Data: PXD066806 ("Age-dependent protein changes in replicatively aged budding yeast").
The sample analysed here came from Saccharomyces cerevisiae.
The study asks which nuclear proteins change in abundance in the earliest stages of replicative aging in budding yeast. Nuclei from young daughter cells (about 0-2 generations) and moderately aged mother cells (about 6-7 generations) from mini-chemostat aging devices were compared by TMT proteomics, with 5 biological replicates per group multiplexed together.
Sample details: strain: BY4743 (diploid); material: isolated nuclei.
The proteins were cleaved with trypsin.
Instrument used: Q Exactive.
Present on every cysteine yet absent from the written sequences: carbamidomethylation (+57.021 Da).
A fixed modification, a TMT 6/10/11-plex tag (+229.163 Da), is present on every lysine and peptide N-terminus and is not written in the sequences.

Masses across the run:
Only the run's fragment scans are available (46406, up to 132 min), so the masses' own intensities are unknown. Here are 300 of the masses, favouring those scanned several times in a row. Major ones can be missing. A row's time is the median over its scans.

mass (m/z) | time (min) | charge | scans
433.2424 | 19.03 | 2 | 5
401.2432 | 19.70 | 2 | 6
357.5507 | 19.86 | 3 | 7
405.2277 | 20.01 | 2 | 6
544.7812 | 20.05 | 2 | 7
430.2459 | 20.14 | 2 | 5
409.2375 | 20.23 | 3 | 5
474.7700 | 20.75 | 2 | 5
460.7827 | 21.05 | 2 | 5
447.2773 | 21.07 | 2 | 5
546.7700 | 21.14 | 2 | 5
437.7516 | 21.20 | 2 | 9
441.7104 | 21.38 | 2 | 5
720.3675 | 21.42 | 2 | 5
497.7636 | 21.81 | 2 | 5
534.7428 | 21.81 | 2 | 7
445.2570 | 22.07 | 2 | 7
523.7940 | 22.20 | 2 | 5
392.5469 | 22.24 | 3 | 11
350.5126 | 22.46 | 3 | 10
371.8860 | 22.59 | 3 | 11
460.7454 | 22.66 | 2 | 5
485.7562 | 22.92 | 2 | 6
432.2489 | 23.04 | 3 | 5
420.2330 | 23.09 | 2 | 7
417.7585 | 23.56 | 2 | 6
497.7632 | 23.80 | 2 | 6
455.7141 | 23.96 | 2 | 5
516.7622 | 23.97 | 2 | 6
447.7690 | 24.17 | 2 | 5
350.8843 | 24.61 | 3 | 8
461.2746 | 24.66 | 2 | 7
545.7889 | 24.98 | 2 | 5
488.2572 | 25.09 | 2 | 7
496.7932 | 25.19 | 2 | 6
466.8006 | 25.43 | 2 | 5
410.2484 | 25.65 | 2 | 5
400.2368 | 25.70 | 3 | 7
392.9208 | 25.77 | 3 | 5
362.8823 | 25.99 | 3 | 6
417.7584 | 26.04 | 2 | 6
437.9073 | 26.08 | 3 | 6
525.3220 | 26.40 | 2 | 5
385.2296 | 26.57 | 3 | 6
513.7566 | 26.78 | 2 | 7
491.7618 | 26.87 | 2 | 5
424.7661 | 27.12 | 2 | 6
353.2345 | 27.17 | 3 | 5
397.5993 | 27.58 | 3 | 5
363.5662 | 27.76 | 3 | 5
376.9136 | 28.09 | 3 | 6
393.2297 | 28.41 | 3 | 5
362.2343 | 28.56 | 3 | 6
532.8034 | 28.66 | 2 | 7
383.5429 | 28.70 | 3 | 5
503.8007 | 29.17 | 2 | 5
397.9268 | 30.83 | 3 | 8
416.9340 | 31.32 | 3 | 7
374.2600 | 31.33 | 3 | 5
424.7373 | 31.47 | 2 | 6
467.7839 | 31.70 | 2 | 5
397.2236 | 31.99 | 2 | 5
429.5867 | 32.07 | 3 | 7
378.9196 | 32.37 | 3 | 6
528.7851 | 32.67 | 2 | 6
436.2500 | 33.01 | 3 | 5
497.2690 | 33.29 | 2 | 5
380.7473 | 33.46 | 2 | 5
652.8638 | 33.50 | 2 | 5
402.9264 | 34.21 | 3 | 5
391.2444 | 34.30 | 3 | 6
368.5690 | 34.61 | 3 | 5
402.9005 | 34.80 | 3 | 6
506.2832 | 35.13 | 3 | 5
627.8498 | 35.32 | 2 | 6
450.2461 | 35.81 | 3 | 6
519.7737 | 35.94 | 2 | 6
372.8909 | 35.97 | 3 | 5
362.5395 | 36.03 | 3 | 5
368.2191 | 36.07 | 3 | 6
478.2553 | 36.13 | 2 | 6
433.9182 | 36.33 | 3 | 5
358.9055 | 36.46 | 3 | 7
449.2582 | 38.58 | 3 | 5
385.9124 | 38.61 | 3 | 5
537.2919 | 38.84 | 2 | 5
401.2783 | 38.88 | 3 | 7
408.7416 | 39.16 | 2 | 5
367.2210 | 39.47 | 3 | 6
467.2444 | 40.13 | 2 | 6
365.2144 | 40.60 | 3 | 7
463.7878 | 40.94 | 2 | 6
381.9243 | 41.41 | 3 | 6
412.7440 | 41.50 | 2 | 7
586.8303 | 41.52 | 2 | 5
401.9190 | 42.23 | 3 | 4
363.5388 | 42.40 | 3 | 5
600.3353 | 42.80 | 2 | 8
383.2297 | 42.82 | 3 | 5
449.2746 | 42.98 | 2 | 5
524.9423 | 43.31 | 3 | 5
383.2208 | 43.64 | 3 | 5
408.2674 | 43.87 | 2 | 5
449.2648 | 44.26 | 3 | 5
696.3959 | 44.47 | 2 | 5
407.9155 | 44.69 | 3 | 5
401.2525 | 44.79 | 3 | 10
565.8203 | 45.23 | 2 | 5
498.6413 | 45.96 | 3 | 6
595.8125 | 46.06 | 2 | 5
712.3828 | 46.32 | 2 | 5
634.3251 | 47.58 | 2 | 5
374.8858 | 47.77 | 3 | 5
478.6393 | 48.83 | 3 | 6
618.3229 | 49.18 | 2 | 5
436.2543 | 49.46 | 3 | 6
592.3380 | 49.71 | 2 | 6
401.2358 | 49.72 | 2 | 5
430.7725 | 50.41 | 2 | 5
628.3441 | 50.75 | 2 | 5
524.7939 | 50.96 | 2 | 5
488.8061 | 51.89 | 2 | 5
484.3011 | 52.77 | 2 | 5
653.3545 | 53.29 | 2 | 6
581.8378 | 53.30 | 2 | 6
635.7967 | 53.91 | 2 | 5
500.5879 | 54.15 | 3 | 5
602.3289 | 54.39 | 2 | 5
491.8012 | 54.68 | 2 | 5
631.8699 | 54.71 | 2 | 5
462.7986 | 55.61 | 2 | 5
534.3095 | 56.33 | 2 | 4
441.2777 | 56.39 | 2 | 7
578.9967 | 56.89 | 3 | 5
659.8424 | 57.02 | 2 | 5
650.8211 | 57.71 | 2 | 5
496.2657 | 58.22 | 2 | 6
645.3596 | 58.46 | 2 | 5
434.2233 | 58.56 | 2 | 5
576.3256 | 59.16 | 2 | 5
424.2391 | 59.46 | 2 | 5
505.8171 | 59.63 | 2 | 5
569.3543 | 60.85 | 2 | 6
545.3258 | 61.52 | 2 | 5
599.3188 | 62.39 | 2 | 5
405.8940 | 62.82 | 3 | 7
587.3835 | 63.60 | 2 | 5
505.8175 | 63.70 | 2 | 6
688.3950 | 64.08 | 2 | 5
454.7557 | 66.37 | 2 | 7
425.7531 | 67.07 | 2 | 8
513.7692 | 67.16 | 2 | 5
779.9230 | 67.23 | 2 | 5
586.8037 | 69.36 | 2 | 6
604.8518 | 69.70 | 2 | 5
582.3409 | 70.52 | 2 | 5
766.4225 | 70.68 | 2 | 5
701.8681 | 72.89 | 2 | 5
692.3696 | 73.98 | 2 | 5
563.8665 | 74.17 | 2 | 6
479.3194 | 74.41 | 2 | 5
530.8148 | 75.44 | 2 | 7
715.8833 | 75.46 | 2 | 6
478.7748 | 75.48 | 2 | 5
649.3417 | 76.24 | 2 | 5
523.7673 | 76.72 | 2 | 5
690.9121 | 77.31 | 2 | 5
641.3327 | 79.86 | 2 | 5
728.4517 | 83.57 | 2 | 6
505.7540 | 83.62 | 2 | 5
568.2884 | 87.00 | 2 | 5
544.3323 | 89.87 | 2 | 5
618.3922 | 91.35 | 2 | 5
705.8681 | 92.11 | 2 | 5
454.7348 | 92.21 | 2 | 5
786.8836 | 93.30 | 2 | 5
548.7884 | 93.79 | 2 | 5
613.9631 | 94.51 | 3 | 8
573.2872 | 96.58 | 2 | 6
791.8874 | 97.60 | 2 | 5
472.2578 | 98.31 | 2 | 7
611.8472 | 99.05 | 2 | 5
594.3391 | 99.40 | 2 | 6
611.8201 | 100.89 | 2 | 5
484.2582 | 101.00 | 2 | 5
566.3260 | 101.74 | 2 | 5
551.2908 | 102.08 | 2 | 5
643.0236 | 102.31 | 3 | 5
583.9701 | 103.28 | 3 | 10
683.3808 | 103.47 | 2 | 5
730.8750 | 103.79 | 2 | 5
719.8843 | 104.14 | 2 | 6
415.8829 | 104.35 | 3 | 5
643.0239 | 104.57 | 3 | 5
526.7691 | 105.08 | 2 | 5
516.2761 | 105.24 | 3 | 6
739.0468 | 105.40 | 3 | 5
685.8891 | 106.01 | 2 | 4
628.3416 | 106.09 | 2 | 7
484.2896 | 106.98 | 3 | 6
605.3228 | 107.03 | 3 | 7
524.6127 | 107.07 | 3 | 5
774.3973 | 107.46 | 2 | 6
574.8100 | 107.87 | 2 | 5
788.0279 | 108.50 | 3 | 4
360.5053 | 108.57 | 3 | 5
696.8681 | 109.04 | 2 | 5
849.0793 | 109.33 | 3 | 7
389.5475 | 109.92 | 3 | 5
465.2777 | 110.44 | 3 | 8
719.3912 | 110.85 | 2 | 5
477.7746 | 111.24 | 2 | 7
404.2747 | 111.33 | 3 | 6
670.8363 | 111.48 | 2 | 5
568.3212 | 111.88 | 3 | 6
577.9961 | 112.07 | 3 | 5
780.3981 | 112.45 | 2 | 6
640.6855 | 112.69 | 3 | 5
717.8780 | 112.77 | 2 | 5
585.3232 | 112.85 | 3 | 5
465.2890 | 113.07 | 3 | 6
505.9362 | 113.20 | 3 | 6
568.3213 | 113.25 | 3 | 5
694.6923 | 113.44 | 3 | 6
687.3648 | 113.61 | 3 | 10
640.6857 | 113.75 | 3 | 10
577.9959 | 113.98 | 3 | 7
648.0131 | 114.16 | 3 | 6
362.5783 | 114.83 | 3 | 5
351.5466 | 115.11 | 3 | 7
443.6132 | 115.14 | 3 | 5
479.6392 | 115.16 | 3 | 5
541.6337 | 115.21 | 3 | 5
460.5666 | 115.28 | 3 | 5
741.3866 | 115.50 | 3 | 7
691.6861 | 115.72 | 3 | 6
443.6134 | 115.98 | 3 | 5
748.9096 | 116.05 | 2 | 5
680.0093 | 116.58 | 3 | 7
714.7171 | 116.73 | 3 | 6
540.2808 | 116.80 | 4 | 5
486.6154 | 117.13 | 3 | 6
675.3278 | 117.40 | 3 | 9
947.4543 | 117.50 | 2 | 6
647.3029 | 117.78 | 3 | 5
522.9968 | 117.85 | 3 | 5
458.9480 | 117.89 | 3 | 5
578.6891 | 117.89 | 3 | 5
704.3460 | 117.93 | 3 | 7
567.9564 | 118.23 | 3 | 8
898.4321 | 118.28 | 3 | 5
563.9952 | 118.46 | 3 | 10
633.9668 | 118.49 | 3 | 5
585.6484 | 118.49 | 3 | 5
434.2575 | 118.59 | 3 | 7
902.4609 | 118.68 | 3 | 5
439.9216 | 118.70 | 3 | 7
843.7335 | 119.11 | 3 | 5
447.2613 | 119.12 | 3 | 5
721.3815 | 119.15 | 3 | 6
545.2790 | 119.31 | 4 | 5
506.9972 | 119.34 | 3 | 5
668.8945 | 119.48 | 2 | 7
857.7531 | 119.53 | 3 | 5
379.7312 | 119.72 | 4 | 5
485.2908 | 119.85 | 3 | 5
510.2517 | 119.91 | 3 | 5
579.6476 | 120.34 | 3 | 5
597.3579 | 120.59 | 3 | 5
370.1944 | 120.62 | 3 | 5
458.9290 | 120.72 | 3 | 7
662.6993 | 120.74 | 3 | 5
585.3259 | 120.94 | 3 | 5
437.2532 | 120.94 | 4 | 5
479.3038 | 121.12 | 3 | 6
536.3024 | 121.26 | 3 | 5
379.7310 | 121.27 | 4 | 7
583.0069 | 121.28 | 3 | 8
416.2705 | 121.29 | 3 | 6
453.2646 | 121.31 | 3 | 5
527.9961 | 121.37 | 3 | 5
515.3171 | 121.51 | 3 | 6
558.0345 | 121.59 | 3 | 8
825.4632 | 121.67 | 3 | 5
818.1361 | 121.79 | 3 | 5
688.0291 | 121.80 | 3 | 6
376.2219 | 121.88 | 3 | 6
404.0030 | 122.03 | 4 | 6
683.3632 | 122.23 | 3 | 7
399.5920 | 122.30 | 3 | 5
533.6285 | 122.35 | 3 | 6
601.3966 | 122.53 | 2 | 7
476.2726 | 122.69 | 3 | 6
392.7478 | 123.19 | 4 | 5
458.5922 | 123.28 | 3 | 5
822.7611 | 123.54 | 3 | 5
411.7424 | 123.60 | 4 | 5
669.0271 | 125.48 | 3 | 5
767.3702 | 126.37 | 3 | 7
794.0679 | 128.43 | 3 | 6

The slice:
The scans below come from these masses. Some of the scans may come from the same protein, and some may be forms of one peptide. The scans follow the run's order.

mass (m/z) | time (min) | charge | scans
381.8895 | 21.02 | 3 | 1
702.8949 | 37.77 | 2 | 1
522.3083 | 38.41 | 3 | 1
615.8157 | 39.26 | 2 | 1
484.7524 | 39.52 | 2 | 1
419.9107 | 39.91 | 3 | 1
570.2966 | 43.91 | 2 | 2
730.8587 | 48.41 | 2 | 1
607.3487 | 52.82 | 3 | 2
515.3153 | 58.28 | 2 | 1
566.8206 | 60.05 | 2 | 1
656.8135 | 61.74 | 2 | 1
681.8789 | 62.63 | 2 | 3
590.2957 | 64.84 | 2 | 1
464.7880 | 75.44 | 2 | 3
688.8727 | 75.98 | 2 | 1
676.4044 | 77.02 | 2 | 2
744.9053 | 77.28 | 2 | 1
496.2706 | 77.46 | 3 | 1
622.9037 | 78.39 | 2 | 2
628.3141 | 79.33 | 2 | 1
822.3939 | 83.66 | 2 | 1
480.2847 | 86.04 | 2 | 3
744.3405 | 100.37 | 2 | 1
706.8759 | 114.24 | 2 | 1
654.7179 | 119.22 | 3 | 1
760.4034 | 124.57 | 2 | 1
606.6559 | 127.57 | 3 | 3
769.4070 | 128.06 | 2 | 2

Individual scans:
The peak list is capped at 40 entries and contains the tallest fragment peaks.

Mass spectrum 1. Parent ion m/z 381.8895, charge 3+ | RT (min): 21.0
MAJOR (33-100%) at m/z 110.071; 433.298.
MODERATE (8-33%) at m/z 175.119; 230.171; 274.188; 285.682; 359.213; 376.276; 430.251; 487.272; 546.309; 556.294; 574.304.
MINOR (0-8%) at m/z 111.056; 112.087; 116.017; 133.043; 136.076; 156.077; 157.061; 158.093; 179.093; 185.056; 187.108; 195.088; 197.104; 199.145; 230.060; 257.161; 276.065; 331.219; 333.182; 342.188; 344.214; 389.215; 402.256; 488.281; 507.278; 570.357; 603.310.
Top candidate: EAGSHGK - near certain, 99%
Source protein: Serine--tRNA ligase, cytoplasmic (SES1, P07284)
Ions assigned:
m/z 110.071: imm H
m/z 433.298: y2
m/z 574.304: b4
m/z 546.309: a4
m/z 487.272: b3
m/z 230.171: intact tag
m/z 285.682: y3 2+
m/z 430.251: b2
m/z 556.294: b4-H2O
m/z 376.276: y1
m/z 359.213: b1
m/z 331.219: a1
m/z 570.357: y3
m/z 402.256: a2
m/z 195.088: internal HG

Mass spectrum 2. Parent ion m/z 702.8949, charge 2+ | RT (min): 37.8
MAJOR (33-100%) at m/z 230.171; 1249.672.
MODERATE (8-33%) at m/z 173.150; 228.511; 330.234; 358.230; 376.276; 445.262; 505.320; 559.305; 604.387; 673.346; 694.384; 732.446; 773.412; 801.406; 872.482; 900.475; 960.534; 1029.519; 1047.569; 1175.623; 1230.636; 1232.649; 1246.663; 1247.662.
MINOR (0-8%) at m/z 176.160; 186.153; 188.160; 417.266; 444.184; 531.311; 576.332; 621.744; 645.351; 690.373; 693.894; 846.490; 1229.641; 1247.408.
Top candidate: QSNNQVEK - near certain, 99%
Source protein: Protein transport protein SSS1 (SSS1, P35179)
Ions assigned:
m/z 230.171: intact tag
m/z 358.230: b1
m/z 694.384: precursor-NH3 2+
m/z 801.406: b5
m/z 505.320: y2
m/z 376.276: y1
m/z 330.234: a1
m/z 1047.569: y7
m/z 673.346: b4
m/z 604.387: y3
m/z 559.305: b3
m/z 900.475: b6
m/z 1029.519: b7
m/z 445.262: b2
m/z 773.412: a5
m/z 872.482: a6
m/z 960.534: y6
m/z 732.446: y4
m/z 846.490: y5
m/z 693.894: precursor-H2O 2+
m/z 444.184: internal SNNQ
m/z 531.311: a3
m/z 645.351: a4
m/z 417.266: a2

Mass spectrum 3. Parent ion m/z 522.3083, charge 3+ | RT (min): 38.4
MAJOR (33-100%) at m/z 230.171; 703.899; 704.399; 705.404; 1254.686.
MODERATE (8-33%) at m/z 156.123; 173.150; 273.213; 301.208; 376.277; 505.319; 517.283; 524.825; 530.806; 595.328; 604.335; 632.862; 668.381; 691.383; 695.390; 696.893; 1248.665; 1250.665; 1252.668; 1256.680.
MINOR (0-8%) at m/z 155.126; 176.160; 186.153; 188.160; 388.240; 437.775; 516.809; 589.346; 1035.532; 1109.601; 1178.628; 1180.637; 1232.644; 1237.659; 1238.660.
Top candidate: ASEKGEEK - near certain, 99%
Source protein: Protein transport protein SSS1 (SSS1, P35179)
Ions assigned:
m/z 230.171: intact tag
m/z 691.383: y4
m/z 376.277: y1
m/z 632.862: y7 2+
m/z 505.319: y2
m/z 301.208: b1
m/z 273.213: a1
m/z 595.328: b7 2+
m/z 517.283: b3
m/z 524.825: y5 2+
m/z 530.806: b6 2+
m/z 388.240: b2
m/z 589.346: y6 2+
m/z 437.775: b4 2+

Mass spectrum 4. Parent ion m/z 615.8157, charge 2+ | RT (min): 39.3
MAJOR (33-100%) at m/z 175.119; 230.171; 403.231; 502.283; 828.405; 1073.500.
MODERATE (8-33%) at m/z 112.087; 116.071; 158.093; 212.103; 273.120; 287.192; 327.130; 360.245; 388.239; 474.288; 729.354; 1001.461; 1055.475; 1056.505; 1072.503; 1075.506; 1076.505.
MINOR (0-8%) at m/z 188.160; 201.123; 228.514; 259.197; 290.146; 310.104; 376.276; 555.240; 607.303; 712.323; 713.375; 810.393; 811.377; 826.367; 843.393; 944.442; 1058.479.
Top candidate: GTNPNDIDR - near certain, 99%
Source protein: Carbamoyl phosphate synthase arginine-specific large chain (CPA2, P03965)
Ions assigned:
m/z 175.119: y1
m/z 502.283: b3
m/z 828.405: b6
m/z 403.231: y3
m/z 230.171: intact tag
m/z 327.130: internal PND
m/z 729.354: y6
m/z 273.120: y2-NH3
m/z 474.288: a3
m/z 388.239: b2
m/z 287.192: b1
m/z 158.093: y1-NH3
m/z 212.103: internal NP
m/z 360.245: a2
m/z 112.087: imm R-NH3
m/z 1056.505: b8
m/z 713.375: b5
m/z 826.367: y7-NH3
m/z 811.377: b6-NH3
m/z 555.240: internal PNDID
m/z 712.323: y6-NH3
m/z 290.146: y2
m/z 607.303: precursor-NH3 2+
m/z 843.393: y7
m/z 944.442: y8
m/z 259.197: a1
m/z 810.393: b6-H2O

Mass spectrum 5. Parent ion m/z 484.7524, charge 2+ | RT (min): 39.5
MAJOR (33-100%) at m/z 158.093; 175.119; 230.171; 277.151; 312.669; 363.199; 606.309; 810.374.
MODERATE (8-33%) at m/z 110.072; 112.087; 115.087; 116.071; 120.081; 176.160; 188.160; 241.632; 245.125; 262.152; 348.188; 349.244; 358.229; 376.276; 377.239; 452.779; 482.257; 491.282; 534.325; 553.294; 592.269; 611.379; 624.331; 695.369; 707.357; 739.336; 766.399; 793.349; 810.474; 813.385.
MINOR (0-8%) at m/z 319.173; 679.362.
Top candidate: FGGDTSR - very likely, 95%
Source protein: Carbamoyl phosphate synthase arginine-specific large chain (CPA2, P03965)
Ions assigned:
m/z 230.171: intact tag
m/z 606.309: b4
m/z 175.119: y1
m/z 363.199: y3
m/z 158.093: y1-NH3
m/z 120.081: imm F
m/z 112.087: imm R-NH3
m/z 592.269: y6
m/z 491.282: b3
m/z 707.357: b5
m/z 245.125: y2-NH3
m/z 377.239: b1
m/z 262.152: y2
m/z 349.244: a1
m/z 679.362: a5

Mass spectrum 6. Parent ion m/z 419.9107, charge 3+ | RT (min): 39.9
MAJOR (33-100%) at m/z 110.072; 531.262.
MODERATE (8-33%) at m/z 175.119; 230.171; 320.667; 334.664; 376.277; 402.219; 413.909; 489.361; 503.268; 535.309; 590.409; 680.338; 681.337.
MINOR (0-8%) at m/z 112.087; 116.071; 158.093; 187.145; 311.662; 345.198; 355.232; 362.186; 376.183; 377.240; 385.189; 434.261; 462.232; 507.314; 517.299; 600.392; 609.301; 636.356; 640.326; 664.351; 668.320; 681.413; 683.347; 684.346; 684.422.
Top candidate: DGEHTLK - near certain, 99%
Source protein: Carbamoyl phosphate synthase arginine-specific large chain (CPA2, P03965)
Ions assigned:
m/z 110.072: imm H
m/z 531.262: b3
m/z 376.277: y1
m/z 230.171: intact tag
m/z 503.268: a3
m/z 489.361: y2
m/z 590.409: y3
m/z 334.664: b4 2+
m/z 402.219: b2
m/z 413.909: precursor-H2O 3+
m/z 376.183: b5-H2O 2+
m/z 345.198: b1
m/z 668.320: b4
m/z 355.232: y4-H2O 2+
m/z 385.189: b5 2+
m/z 640.326: a4

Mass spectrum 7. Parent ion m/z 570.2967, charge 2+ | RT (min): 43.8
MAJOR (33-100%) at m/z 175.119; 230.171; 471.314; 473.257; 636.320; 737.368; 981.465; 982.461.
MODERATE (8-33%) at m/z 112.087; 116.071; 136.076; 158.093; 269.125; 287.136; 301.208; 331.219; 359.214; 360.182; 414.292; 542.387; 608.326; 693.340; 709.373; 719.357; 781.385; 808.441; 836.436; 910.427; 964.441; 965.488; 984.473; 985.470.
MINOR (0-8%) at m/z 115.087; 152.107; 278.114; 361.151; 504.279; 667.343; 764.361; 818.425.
Top candidate: ENYTVER - near certain, 99%
Source protein: Carbamoyl phosphate synthase arginine-specific large chain (CPA2, P03965)
Ions assigned:
m/z 175.119: y1
m/z 737.368: b4
m/z 230.171: intact tag
m/z 636.320: b3
m/z 473.257: b2
m/z 781.385: y6
m/z 136.076: imm Y
m/z 608.326: a3
m/z 719.357: b4-H2O
m/z 359.214: b1
m/z 836.436: b5
m/z 158.093: y1-NH3
m/z 709.373: a4
m/z 331.219: a1
m/z 287.136: y2-NH3
m/z 112.087: imm R-NH3
m/z 965.488: b6
m/z 808.441: a5
m/z 667.343: y5
m/z 764.361: y6-NH3
m/z 278.114: internal NY
m/z 818.425: b5-H2O
m/z 504.279: y4

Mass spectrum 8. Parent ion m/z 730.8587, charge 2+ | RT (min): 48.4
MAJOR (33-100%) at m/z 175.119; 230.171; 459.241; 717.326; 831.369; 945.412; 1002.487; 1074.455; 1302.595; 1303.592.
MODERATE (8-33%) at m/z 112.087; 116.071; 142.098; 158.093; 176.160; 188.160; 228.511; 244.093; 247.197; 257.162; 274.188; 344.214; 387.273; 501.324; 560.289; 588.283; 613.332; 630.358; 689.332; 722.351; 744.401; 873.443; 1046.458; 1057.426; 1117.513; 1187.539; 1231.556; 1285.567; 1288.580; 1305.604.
Top candidate: NDEENNELVR - near certain, 99%
Source protein: Serine--tRNA ligase, cytoplasmic (SES1, P07284)
Ions assigned:
m/z 175.119: y1
m/z 230.171: intact tag
m/z 1074.455: b7
m/z 459.241: b2
m/z 1002.487: y8
m/z 831.369: b5
m/z 945.412: b6
m/z 717.326: b4
m/z 588.283: b3
m/z 387.273: y3
m/z 344.214: b1
m/z 744.401: y6
m/z 1046.458: a7
m/z 873.443: y7
m/z 1187.539: b8
m/z 158.093: y1-NH3
m/z 722.351: precursor-NH3 2+
m/z 1117.513: y9
m/z 274.188: y2
m/z 257.162: y2-NH3
m/z 244.093: internal EN
m/z 613.332: y5-NH3
m/z 560.289: a3
m/z 112.087: imm R-NH3
m/z 1057.426: b7-NH3
m/z 689.332: a4
m/z 630.358: y5

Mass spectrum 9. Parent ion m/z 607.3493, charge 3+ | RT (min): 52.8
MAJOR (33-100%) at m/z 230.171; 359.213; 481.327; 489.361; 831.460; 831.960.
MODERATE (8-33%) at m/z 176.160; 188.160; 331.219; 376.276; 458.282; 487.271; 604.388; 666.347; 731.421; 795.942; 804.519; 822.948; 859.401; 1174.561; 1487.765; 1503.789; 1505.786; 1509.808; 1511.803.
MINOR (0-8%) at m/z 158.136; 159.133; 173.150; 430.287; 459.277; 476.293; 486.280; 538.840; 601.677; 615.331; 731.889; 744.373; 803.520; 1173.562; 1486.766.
Top candidate: EQQEDKDLK - near certain, 99%
Source protein: Serine--tRNA ligase, cytoplasmic (SES1, P07284)
Ions assigned:
m/z 230.171: intact tag
m/z 359.213: b1
m/z 489.361: y2
m/z 481.327: y4 2+
m/z 859.401: b5
m/z 666.347: b7 2+
m/z 376.276: y1
m/z 331.219: a1
m/z 487.271: b2
m/z 604.388: y3
m/z 731.421: y8 2+
m/z 744.373: b4
m/z 615.331: b3
m/z 601.677: precursor-NH3 3+
m/z 459.277: a2
m/z 538.840: y5 2+

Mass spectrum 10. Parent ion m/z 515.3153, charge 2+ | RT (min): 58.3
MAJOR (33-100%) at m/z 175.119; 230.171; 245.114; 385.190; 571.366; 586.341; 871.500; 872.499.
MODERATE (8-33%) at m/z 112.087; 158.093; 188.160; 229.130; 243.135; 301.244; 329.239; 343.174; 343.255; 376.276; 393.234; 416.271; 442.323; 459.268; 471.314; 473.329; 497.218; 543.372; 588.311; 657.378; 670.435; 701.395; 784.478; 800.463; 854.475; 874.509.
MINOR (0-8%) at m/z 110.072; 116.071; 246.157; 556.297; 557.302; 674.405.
Top candidate: VIEVNAR - near certain, 99%
Source protein: Carbamoyl phosphate synthase arginine-specific large chain (CPA2, P03965)
Ions assigned:
m/z 230.171: intact tag
m/z 571.366: b3
m/z 175.119: y1
m/z 329.239: b1
m/z 701.395: y6
m/z 670.435: b4
m/z 459.268: y4
m/z 442.323: b2
m/z 158.093: y1-NH3
m/z 784.478: b5
m/z 301.244: a1
m/z 343.174: y3-NH3
m/z 588.311: y5
m/z 229.130: y2-NH3
m/z 112.087: imm R-NH3
m/z 543.372: a3
m/z 246.157: y2

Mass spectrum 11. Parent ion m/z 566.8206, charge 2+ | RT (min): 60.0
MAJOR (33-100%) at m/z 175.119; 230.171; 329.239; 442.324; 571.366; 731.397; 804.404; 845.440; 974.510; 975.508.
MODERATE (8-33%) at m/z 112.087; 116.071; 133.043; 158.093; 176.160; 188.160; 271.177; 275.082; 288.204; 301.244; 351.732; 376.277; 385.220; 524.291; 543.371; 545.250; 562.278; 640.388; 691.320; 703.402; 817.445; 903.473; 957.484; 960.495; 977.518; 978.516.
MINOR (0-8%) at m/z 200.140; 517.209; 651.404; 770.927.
Top candidate: VIECNIR - near certain, 99%
Source protein: Carbamoyl phosphate synthase arginine-specific large chain (CPA2, P03965)
Ions assigned:
m/z 230.171: intact tag
m/z 175.119: y1
m/z 571.366: b3
m/z 845.440: b5
m/z 804.404: y6
m/z 329.239: b1
m/z 442.324: b2
m/z 731.397: b4
m/z 301.244: a1
m/z 562.278: y4
m/z 133.043: imm C(cam)
m/z 817.445: a5
m/z 158.093: y1-NH3
m/z 703.402: a4
m/z 691.320: y5
m/z 385.220: y3-NH3
m/z 275.082: internal CN
m/z 288.204: y2
m/z 545.250: y4-NH3
m/z 271.177: y2-NH3
m/z 112.087: imm R-NH3
m/z 543.371: a3
m/z 517.209: internal IECN

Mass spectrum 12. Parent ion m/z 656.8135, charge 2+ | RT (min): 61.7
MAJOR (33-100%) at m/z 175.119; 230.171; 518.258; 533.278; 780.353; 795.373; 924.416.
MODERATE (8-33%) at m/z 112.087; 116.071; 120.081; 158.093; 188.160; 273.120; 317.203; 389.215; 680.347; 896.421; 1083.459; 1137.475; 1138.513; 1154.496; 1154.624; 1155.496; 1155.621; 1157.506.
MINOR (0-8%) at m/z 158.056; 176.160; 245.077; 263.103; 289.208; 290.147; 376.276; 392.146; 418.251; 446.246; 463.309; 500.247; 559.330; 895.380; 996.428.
Top candidate: STDFDEVDR - near certain, 99%
Source protein: Carbamoyl phosphate synthase arginine-specific large chain (CPA2, P03965)
Ions assigned:
m/z 175.119: y1
m/z 795.373: b5
m/z 230.171: intact tag
m/z 533.278: b3
m/z 518.258: y4
m/z 924.416: b6
m/z 780.353: y6
m/z 389.215: y3
m/z 273.120: y2-NH3
m/z 158.093: y1-NH3
m/z 680.347: b4
m/z 896.421: a6
m/z 120.081: imm F
m/z 1138.513: b8
m/z 317.203: b1
m/z 112.087: imm R-NH3
m/z 996.428: y8
m/z 289.208: a1
m/z 418.251: b2
m/z 263.103: internal DF
m/z 245.077: internal DE
m/z 290.147: y2
m/z 895.380: y7
m/z 392.146: internal FDE
m/z 500.247: y4-H2O

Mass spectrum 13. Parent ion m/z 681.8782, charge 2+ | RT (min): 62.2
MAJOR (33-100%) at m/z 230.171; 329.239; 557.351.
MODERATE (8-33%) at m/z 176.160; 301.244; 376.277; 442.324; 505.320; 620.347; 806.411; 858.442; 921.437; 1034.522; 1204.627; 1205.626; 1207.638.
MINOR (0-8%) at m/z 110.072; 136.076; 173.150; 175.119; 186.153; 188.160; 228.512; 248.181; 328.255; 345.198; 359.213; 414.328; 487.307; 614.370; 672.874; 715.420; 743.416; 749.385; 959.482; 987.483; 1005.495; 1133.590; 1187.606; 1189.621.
Top candidate: VIDGEDEK - near certain, 99%
Source protein: Serine--tRNA ligase, cytoplasmic (SES1, P07284)
Ions assigned:
m/z 230.171: intact tag
m/z 329.239: b1
m/z 557.351: b3
m/z 806.411: y5
m/z 301.244: a1
m/z 505.320: y2
m/z 1034.522: y7
m/z 858.442: b6
m/z 376.277: y1
m/z 921.437: y6
m/z 442.324: b2
m/z 620.347: y3
m/z 743.416: b5
m/z 987.483: b7
m/z 715.420: a5
m/z 614.370: b4
m/z 487.307: y2-H2O
m/z 414.328: a2
m/z 672.874: precursor-H2O 2+
m/z 749.385: y4

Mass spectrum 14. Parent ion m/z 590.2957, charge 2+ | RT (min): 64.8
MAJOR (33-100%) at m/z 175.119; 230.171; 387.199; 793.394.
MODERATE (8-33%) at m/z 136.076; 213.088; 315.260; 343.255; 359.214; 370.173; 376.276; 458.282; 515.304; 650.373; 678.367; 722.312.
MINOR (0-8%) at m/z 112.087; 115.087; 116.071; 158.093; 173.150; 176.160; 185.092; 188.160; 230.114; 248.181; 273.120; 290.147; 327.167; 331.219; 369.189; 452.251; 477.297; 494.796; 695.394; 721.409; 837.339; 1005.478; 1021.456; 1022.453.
Top candidate: LDGYDPDR - near certain, 99%
Source protein: Serine--tRNA ligase, cytoplasmic (SES1, P07284)
Ions assigned:
m/z 387.199: y3
m/z 175.119: y1
m/z 793.394: b5
m/z 230.171: intact tag
m/z 458.282: b2
m/z 370.173: y3-NH3
m/z 136.076: imm Y
m/z 650.373: a4
m/z 722.312: y6
m/z 515.304: b3
m/z 678.367: b4
m/z 343.255: b1
m/z 213.088: internal DP
m/z 315.260: a1
m/z 273.120: y2-NH3
m/z 158.093: y1-NH3
m/z 112.087: imm R-NH3
m/z 185.092: internal DP-CO
m/z 369.189: y3-H2O
m/z 290.147: y2
m/z 1005.478: b7
m/z 837.339: y7

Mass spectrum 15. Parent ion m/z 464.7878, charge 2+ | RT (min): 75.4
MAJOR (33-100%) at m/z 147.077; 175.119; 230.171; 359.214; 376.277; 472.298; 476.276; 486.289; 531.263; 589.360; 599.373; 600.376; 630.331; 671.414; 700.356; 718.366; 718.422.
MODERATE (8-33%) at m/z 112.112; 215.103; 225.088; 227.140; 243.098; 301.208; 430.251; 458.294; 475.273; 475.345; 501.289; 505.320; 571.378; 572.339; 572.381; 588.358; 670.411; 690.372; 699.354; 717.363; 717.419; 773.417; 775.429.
Top candidate: none found

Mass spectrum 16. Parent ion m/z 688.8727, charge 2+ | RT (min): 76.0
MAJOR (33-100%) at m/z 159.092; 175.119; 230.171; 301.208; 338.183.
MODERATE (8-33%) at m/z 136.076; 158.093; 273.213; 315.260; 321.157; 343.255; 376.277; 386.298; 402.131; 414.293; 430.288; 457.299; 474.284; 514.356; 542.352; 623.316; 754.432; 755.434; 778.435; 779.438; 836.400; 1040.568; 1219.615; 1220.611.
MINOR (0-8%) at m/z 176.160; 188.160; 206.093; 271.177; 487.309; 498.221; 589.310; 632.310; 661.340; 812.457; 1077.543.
Top candidate: ALQPDGLDYR - near certain, 99%
Source protein: Carbamoyl phosphate synthase arginine-specific large chain (CPA2, P03965)
Ions assigned:
m/z 338.183: y2
m/z 230.171: intact tag
m/z 175.119: y1
m/z 301.208: b1
m/z 542.352: b3
m/z 414.293: b2
m/z 623.316: y5
m/z 136.076: imm Y
m/z 273.213: a1
m/z 158.093: y1-NH3
m/z 321.157: y2-NH3
m/z 514.356: a3
m/z 386.298: a2
m/z 754.432: b5
m/z 498.221: internal PDGLD

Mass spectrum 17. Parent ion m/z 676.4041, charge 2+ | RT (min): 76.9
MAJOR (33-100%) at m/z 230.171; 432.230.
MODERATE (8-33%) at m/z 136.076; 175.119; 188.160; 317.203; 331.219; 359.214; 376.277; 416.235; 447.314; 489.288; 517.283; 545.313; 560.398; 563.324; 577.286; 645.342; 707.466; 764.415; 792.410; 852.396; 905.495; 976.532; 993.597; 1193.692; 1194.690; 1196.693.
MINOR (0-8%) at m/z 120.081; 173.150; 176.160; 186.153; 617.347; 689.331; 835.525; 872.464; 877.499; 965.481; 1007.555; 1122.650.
Top candidate: EGTQFLAK - near certain, 99%
Source protein: Protein transport protein SSS1 (SSS1, P35179)
Ions assigned:
m/z 230.171: intact tag
m/z 792.410: b5
m/z 376.277: y1
m/z 645.342: b4
m/z 447.314: y2
m/z 905.495: b6
m/z 359.214: b1
m/z 560.398: y3
m/z 707.466: y4
m/z 764.415: a5
m/z 517.283: b3
m/z 331.219: a1
m/z 993.597: y7
m/z 976.532: b7
m/z 416.235: b2
m/z 489.288: a3
m/z 120.081: imm F
m/z 617.347: a4
m/z 877.499: a6
m/z 835.525: y5

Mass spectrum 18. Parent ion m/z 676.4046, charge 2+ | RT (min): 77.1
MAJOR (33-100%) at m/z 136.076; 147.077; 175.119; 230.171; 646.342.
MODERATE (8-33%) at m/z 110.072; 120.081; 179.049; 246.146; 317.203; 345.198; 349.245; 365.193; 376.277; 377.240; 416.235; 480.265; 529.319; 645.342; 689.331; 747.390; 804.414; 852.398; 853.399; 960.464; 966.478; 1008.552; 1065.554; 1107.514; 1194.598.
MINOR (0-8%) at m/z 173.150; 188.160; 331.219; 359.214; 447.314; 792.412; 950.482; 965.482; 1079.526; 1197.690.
Same precursor as scan 17 and at about the same time. The peaks in common include scan 17's b1, b2, b4, b5, y1 and y2.
Top candidate: EGTQFLAK - very likely, 90%
Source protein: Protein transport protein SSS1 (SSS1, P35179)
Ions assigned:
m/z 230.171: intact tag
m/z 376.277: y1
m/z 120.081: imm F
m/z 416.235: b2
m/z 645.342: b4
m/z 331.219: a1
m/z 359.214: b1
m/z 792.412: b5
m/z 447.314: y2

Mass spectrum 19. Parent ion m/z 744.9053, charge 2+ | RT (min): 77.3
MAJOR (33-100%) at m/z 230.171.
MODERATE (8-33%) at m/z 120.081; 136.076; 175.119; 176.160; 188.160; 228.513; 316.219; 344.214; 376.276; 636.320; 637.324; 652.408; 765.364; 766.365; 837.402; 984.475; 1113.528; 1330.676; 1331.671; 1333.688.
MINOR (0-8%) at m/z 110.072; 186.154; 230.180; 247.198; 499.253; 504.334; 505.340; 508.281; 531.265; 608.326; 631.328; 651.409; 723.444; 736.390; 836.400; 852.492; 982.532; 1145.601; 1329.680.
Top candidate: NYEEAFQK picked at isotope +2 - near certain, 99%
Source protein: Carbamoyl phosphate synthase arginine-specific large chain (CPA2, P03965)
Ions assigned:
m/z 230.171: intact tag
m/z 344.214: b1
m/z 376.276: y1
m/z 766.365: b4 13C
m/z 837.402: b5 13C
m/z 637.324: b3 13C
m/z 316.219: a1
m/z 765.364: b4
m/z 636.320: b3
m/z 136.076: imm Y
m/z 652.408: y3 13C
m/z 120.081: imm F
m/z 836.400: b5
m/z 505.340: y2 13C
m/z 504.334: y2
m/z 651.409: y3
m/z 608.326: a3

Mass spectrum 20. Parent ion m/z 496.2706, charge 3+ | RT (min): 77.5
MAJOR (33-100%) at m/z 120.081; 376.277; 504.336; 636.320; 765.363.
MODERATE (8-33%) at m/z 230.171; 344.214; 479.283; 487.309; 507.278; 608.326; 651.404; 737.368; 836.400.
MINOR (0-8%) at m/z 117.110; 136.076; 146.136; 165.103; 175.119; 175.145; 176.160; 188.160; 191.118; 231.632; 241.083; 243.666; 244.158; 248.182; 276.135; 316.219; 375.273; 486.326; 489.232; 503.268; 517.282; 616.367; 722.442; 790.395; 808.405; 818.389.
Top candidate: NYEEAFQK - near certain, 99%
Source protein: Carbamoyl phosphate synthase arginine-specific large chain (CPA2, P03965)
Ions assigned:
m/z 120.081: imm F
m/z 765.363: b4
m/z 376.277: y1
m/z 636.320: b3
m/z 504.336: y2
m/z 230.171: intact tag
m/z 487.309: y2-NH3
m/z 507.278: b2
m/z 344.214: b1
m/z 836.400: b5
m/z 737.368: a4
m/z 651.404: y3
m/z 479.283: a2
m/z 608.326: a3
m/z 808.405: a5
m/z 136.076: imm Y
m/z 244.158: y2-NH3 2+
m/z 486.326: y2-H2O
m/z 722.442: y4
m/z 316.219: a1
m/z 818.389: b5-H2O
m/z 276.135: internal FQ

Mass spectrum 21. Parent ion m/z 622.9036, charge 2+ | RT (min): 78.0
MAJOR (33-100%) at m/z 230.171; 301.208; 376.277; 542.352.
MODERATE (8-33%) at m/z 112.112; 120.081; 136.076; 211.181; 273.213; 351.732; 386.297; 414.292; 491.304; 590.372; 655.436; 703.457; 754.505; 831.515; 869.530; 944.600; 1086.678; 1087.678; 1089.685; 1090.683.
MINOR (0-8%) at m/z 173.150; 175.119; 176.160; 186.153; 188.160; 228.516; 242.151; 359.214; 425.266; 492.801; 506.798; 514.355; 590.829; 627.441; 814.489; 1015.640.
Top candidate: AIQIVDK - near certain, 99%
Source protein: Glucose-6-phosphate 1-epimerase (YMR099C, Q03161)
Ions assigned:
m/z 230.171: intact tag
m/z 376.277: y1
m/z 301.208: b1
m/z 542.352: b3
m/z 414.292: b2
m/z 655.436: b4
m/z 590.372: y3
m/z 491.304: y2
m/z 273.213: a1
m/z 869.530: b6
m/z 703.457: y4
m/z 386.297: a2
m/z 831.515: y5
m/z 754.505: b5
m/z 944.600: y6
m/z 242.151: internal IQ
m/z 627.441: a4
m/z 814.489: y5-NH3
m/z 514.355: a3

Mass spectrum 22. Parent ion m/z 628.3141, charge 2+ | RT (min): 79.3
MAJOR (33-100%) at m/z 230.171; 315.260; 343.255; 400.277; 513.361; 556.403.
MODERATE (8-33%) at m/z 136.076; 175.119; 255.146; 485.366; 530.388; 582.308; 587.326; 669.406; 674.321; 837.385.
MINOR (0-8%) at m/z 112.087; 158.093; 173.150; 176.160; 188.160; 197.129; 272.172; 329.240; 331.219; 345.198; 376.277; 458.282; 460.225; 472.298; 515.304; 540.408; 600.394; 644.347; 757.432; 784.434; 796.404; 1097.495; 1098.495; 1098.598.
Top candidate: DDVDYIMR - near certain, 98%
Source protein: Carbamoyl phosphate synthase arginine-specific large chain (CPA2, P03965)
Ions assigned:
m/z 230.171: intact tag
m/z 674.321: b4
m/z 175.119: y1
m/z 136.076: imm Y
m/z 582.308: y4
m/z 837.385: b5
m/z 460.225: b2
m/z 158.093: y1-NH3
m/z 345.198: b1
m/z 796.404: y6
m/z 112.087: imm R-NH3

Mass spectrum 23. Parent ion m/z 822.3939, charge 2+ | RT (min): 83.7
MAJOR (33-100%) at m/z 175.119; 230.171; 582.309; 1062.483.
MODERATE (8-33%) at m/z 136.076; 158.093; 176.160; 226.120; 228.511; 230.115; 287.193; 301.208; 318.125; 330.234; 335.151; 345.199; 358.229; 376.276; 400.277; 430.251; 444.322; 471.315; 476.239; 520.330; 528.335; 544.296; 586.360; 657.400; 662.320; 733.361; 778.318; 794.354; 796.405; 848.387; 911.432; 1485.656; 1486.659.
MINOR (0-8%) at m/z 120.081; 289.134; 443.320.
Against scan 22, the neutral mass is about 388.16 Da heavier. Recurring here: scan 22's y1, y4 and y6. Moved by the same mass: scan 22's b1 to 733.361 (b5 here), b2 to 848.387 (b6 here), b4 to 1062.483 (b8 here).
Top candidate: AESTDDVDYIMR - near certain, 99%
Source protein: Carbamoyl phosphate synthase arginine-specific large chain (CPA2, P03965)
Ions assigned:
m/z 230.171: intact tag
m/z 582.309: y4
m/z 1062.483: b8
m/z 175.119: y1
m/z 136.076: imm Y
m/z 848.387: b6
m/z 301.208: b1
m/z 796.405: y6
m/z 158.093: y1-NH3
m/z 430.251: b2
m/z 733.361: b5
m/z 911.432: y7
m/z 289.134: y2-NH3

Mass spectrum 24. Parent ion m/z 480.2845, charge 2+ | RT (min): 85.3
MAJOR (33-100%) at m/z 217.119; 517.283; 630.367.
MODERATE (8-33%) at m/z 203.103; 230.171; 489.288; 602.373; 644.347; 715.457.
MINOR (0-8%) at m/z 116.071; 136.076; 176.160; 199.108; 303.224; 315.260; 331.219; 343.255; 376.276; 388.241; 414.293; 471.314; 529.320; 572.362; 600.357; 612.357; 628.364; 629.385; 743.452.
Top candidate: ESALLPT - likely, 75%
Source protein: SVP1-like protein 2 (HSV2, P50079), if the peptide is right
Ions assigned:
m/z 517.283: b3
m/z 217.119: y2
m/z 630.367: b4
m/z 602.373: a4
m/z 489.288: a3
m/z 230.171: intact tag
m/z 715.457: a5
m/z 743.452: b5
m/z 331.219: a1
m/z 199.108: y2-H2O
m/z 612.357: b4-H2O

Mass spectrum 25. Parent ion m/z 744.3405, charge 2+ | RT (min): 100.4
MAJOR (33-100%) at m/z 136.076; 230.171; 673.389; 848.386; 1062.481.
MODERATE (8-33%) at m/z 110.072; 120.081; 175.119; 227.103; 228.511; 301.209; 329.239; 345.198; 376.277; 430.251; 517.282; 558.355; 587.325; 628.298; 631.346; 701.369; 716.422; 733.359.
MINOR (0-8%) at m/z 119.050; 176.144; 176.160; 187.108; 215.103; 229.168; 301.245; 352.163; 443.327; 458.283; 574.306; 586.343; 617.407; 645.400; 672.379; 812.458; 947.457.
Against scan 23, the neutral mass is about 156.11 Da lighter. The peaks in common include that scan's b1, b2, b5, b6 and b8.
Top candidate: AESTDDVDYIM - near certain, 99%
Source protein: Carbamoyl phosphate synthase arginine-specific large chain (CPA2, P03965)
Ions assigned:
m/z 136.076: imm Y
m/z 230.171: intact tag
m/z 1062.481: b8
m/z 848.386: b6
m/z 733.359: b5
m/z 430.251: b2
m/z 517.282: b3
m/z 301.209: b1
m/z 187.108: internal DV-CO
m/z 947.457: b7
m/z 215.103: internal DV

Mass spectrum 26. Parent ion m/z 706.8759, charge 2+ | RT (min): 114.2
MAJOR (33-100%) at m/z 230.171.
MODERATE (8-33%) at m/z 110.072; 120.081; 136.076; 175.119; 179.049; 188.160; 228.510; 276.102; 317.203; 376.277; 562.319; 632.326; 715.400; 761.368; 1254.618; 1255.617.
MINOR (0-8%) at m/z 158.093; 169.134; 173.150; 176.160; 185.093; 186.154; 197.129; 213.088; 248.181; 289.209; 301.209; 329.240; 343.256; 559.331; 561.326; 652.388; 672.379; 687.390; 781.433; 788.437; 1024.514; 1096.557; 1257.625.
Top candidate: SWEEFEK - very likely, 90%
Source protein: Serine--tRNA ligase, cytoplasmic (SES1, P07284)
Ions assigned:
m/z 230.171: intact tag
m/z 376.277: y1
m/z 120.081: imm F
m/z 761.368: b4
m/z 317.203: b1
m/z 632.326: b3
m/z 652.388: y3
m/z 289.209: a1
m/z 1096.557: y6
m/z 781.433: y4

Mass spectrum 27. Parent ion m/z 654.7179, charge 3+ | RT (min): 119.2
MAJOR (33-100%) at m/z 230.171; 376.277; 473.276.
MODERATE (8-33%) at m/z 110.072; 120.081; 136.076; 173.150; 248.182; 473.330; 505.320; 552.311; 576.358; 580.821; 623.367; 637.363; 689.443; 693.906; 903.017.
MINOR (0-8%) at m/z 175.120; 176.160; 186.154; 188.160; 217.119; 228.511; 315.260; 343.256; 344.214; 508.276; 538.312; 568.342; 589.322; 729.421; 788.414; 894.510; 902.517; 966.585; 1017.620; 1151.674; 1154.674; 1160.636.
Top candidate: NKEDASGLLAEK - near certain, 99%
Source protein: Serine--tRNA ligase, cytoplasmic (SES1, P07284)
Ions assigned:
m/z 230.171: intact tag
m/z 376.277: y1
m/z 473.276: b4 2+
m/z 580.821: b7 2+
m/z 637.363: b8 2+
m/z 576.358: y3
m/z 505.320: y2
m/z 689.443: y4
m/z 552.311: b6 2+
m/z 693.906: b9 2+
m/z 1017.620: y8
m/z 344.214: b1
m/z 1160.636: b7
m/z 729.421: b10 2+

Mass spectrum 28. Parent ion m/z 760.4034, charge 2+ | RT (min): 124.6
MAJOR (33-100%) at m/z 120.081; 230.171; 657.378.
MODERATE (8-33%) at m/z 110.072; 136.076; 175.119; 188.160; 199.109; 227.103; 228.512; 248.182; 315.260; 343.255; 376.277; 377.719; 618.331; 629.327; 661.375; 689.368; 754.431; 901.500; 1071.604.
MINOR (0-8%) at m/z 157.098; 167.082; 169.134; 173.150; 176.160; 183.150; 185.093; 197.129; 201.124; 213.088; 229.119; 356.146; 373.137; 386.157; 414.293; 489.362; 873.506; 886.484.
Top candidate: LAGADPFLGVEMA - near certain, 99%
Source protein: Carbamoyl phosphate synthase arginine-specific large chain (CPA2, P03965)
Ions assigned:
m/z 230.171: intact tag
m/z 657.378: b5
m/z 120.081: imm F
m/z 901.500: b7
m/z 343.255: b1
m/z 1071.604: b9
m/z 754.431: b6
m/z 315.260: a1
m/z 873.506: a7
m/z 414.293: b2

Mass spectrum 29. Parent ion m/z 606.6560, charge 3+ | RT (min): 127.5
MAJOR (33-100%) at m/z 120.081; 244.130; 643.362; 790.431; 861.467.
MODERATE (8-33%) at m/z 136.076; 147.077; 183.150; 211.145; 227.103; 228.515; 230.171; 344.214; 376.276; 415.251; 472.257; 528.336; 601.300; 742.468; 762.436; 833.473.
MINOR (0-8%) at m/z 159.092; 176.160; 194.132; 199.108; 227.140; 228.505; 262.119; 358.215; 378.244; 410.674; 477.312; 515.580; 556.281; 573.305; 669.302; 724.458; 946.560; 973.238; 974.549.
Top candidate: NAIDFAIPLFNEPQ - near certain, 99%
Source protein: Carbamoyl phosphate synthase arginine-specific large chain (CPA2, P03965)
Ions assigned:
m/z 643.362: b4
m/z 120.081: imm F
m/z 244.130: y2
m/z 790.431: b5
m/z 861.467: b6
m/z 211.145: internal IP
m/z 183.150: internal IP-CO
m/z 147.077: y1
m/z 415.251: b2
m/z 230.171: intact tag
m/z 472.257: internal PLFN
m/z 833.473: a6
m/z 528.336: b3
m/z 601.300: internal PLFNE
m/z 344.214: b1
m/z 762.436: a5
m/z 227.103: y2-NH3
m/z 262.119: internal FN
m/z 358.215: internal PLF
m/z 974.549: b7
m/z 946.560: a7

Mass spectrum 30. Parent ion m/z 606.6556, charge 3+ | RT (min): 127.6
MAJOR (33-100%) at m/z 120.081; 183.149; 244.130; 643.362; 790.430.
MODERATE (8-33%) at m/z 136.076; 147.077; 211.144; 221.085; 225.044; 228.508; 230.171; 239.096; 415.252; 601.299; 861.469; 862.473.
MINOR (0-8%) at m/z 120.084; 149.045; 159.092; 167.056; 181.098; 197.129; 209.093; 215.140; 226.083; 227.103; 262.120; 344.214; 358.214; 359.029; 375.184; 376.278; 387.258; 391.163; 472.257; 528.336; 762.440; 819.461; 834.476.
Same precursor as scan 29 and at about the same time. The peaks in common include that scan's b1, b2, b3, b4, b5, b6, y1 and y2.
Top candidate: NAIDFAIPLFNEPQ - near certain, 99%
Source protein: Carbamoyl phosphate synthase arginine-specific large chain (CPA2, P03965)
Ions assigned:
m/z 643.362: b4
m/z 120.081: imm F
m/z 244.130: y2
m/z 790.430: b5
m/z 183.149: internal IP-CO
m/z 211.144: internal IP
m/z 147.077: y1
m/z 862.473: b6 13C
m/z 861.469: b6
m/z 415.252: b2
m/z 230.171: intact tag
m/z 601.299: internal PLFNE
m/z 227.103: y2-NH3
m/z 472.257: internal PLFN
m/z 344.214: b1
m/z 262.120: internal FN
m/z 528.336: b3
m/z 358.214: internal PLF
m/z 391.163: internal FNE
m/z 387.258: a2
m/z 762.440: a5

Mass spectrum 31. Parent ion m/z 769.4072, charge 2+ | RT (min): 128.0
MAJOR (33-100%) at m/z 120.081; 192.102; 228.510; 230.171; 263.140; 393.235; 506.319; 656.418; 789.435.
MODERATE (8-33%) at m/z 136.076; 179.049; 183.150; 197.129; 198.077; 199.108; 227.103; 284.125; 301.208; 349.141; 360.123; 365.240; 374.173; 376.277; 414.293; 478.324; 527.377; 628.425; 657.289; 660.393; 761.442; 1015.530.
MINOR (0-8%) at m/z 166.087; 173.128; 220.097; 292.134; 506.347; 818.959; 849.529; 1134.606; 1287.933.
Top candidate: YIPGEPEFLPF - near certain, 99%
Source protein: Serine--tRNA ligase, cytoplasmic (SES1, P07284)
Ions assigned:
m/z 263.140: y2
m/z 506.319: b2
m/z 789.435: b5
m/z 120.081: imm F
m/z 393.235: b1
m/z 230.171: intact tag
m/z 1015.530: b7
m/z 227.103: internal EP
m/z 761.442: a5
m/z 478.324: a2
m/z 660.393: b4
m/z 365.240: a1
m/z 199.108: internal EP-CO
m/z 657.289: internal PGEPEF
m/z 284.125: internal PGE
m/z 136.076: imm Y
m/z 374.173: internal PEF
m/z 166.087: y1

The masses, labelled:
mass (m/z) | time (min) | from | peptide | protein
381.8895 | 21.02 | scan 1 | EAGSHGK | SES1
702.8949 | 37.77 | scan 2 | QSNNQVEK | SSS1
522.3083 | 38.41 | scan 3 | ASEKGEEK | SSS1
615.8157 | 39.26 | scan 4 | GTNPNDIDR | CPA2
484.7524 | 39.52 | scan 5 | FGGDTSR | CPA2
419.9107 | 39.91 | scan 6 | DGEHTLK | CPA2
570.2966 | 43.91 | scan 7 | ENYTVER | CPA2
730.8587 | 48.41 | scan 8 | NDEENNELVR | SES1
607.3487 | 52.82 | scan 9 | EQQEDKDLK | SES1
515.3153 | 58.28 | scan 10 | VIEVNAR | CPA2
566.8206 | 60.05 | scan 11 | VIECNIR | CPA2
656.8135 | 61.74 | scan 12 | STDFDEVDR | CPA2
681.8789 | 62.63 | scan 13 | VIDGEDEK | SES1
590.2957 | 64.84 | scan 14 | LDGYDPDR | SES1
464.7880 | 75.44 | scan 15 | unknown | -
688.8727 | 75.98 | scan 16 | ALQPDGLDYR | CPA2
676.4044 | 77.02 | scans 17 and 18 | EGTQFLAK | SSS1
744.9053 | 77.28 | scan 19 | NYEEAFQK picked at isotope +2 | CPA2
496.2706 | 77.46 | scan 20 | NYEEAFQK | CPA2
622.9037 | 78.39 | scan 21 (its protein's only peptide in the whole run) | AIQIVDK | YMR099C (rests on one peptide)
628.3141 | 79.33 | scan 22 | DDVDYIMR | CPA2
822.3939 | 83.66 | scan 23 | AESTDDVDYIMR | CPA2
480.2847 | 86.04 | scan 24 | ESALLPT (uncertain) | HSV2, if the peptide is right
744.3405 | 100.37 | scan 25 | AESTDDVDYIM | CPA2
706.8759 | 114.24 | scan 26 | SWEEFEK | SES1
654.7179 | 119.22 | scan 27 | NKEDASGLLAEK | SES1
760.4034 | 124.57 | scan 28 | LAGADPFLGVEMA | CPA2
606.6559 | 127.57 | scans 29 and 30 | NAIDFAIPLFNEPQ | CPA2
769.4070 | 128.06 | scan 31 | YIPGEPEFLPF | SES1

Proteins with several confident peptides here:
- Scans 1, 8, 9, 13, 14, 26, 27 and 31: 8 peptides of Serine--tRNA ligase, cytoplasmic (SES1, P07284). These scans cover residues 69-80, 94-102, 120-129, 161-168, 234-241, 281-287, 312-318 and 434-444 of its 462 residues.
- Scans 2, 3, 17 and 18: 3 peptides of Protein transport protein SSS1 (SSS1, P35179). These scans cover residues 4-11, 13-20 and 31-38 of its 80 residues.
- Scans 4, 5, 6, 7, 10, 11, 12, 16, 19, 20, 22, 23, 25, 28, 29 and 30: 14 peptides of Carbamoyl phosphate synthase arginine-specific large chain (CPA2, P03965). These scans cover residues 305-321, 407-414, 458-464, 626-634, 682-690, 852-865, 922-934, 971-977, 1049-1060 and 1062-1075 of its 1118 residues.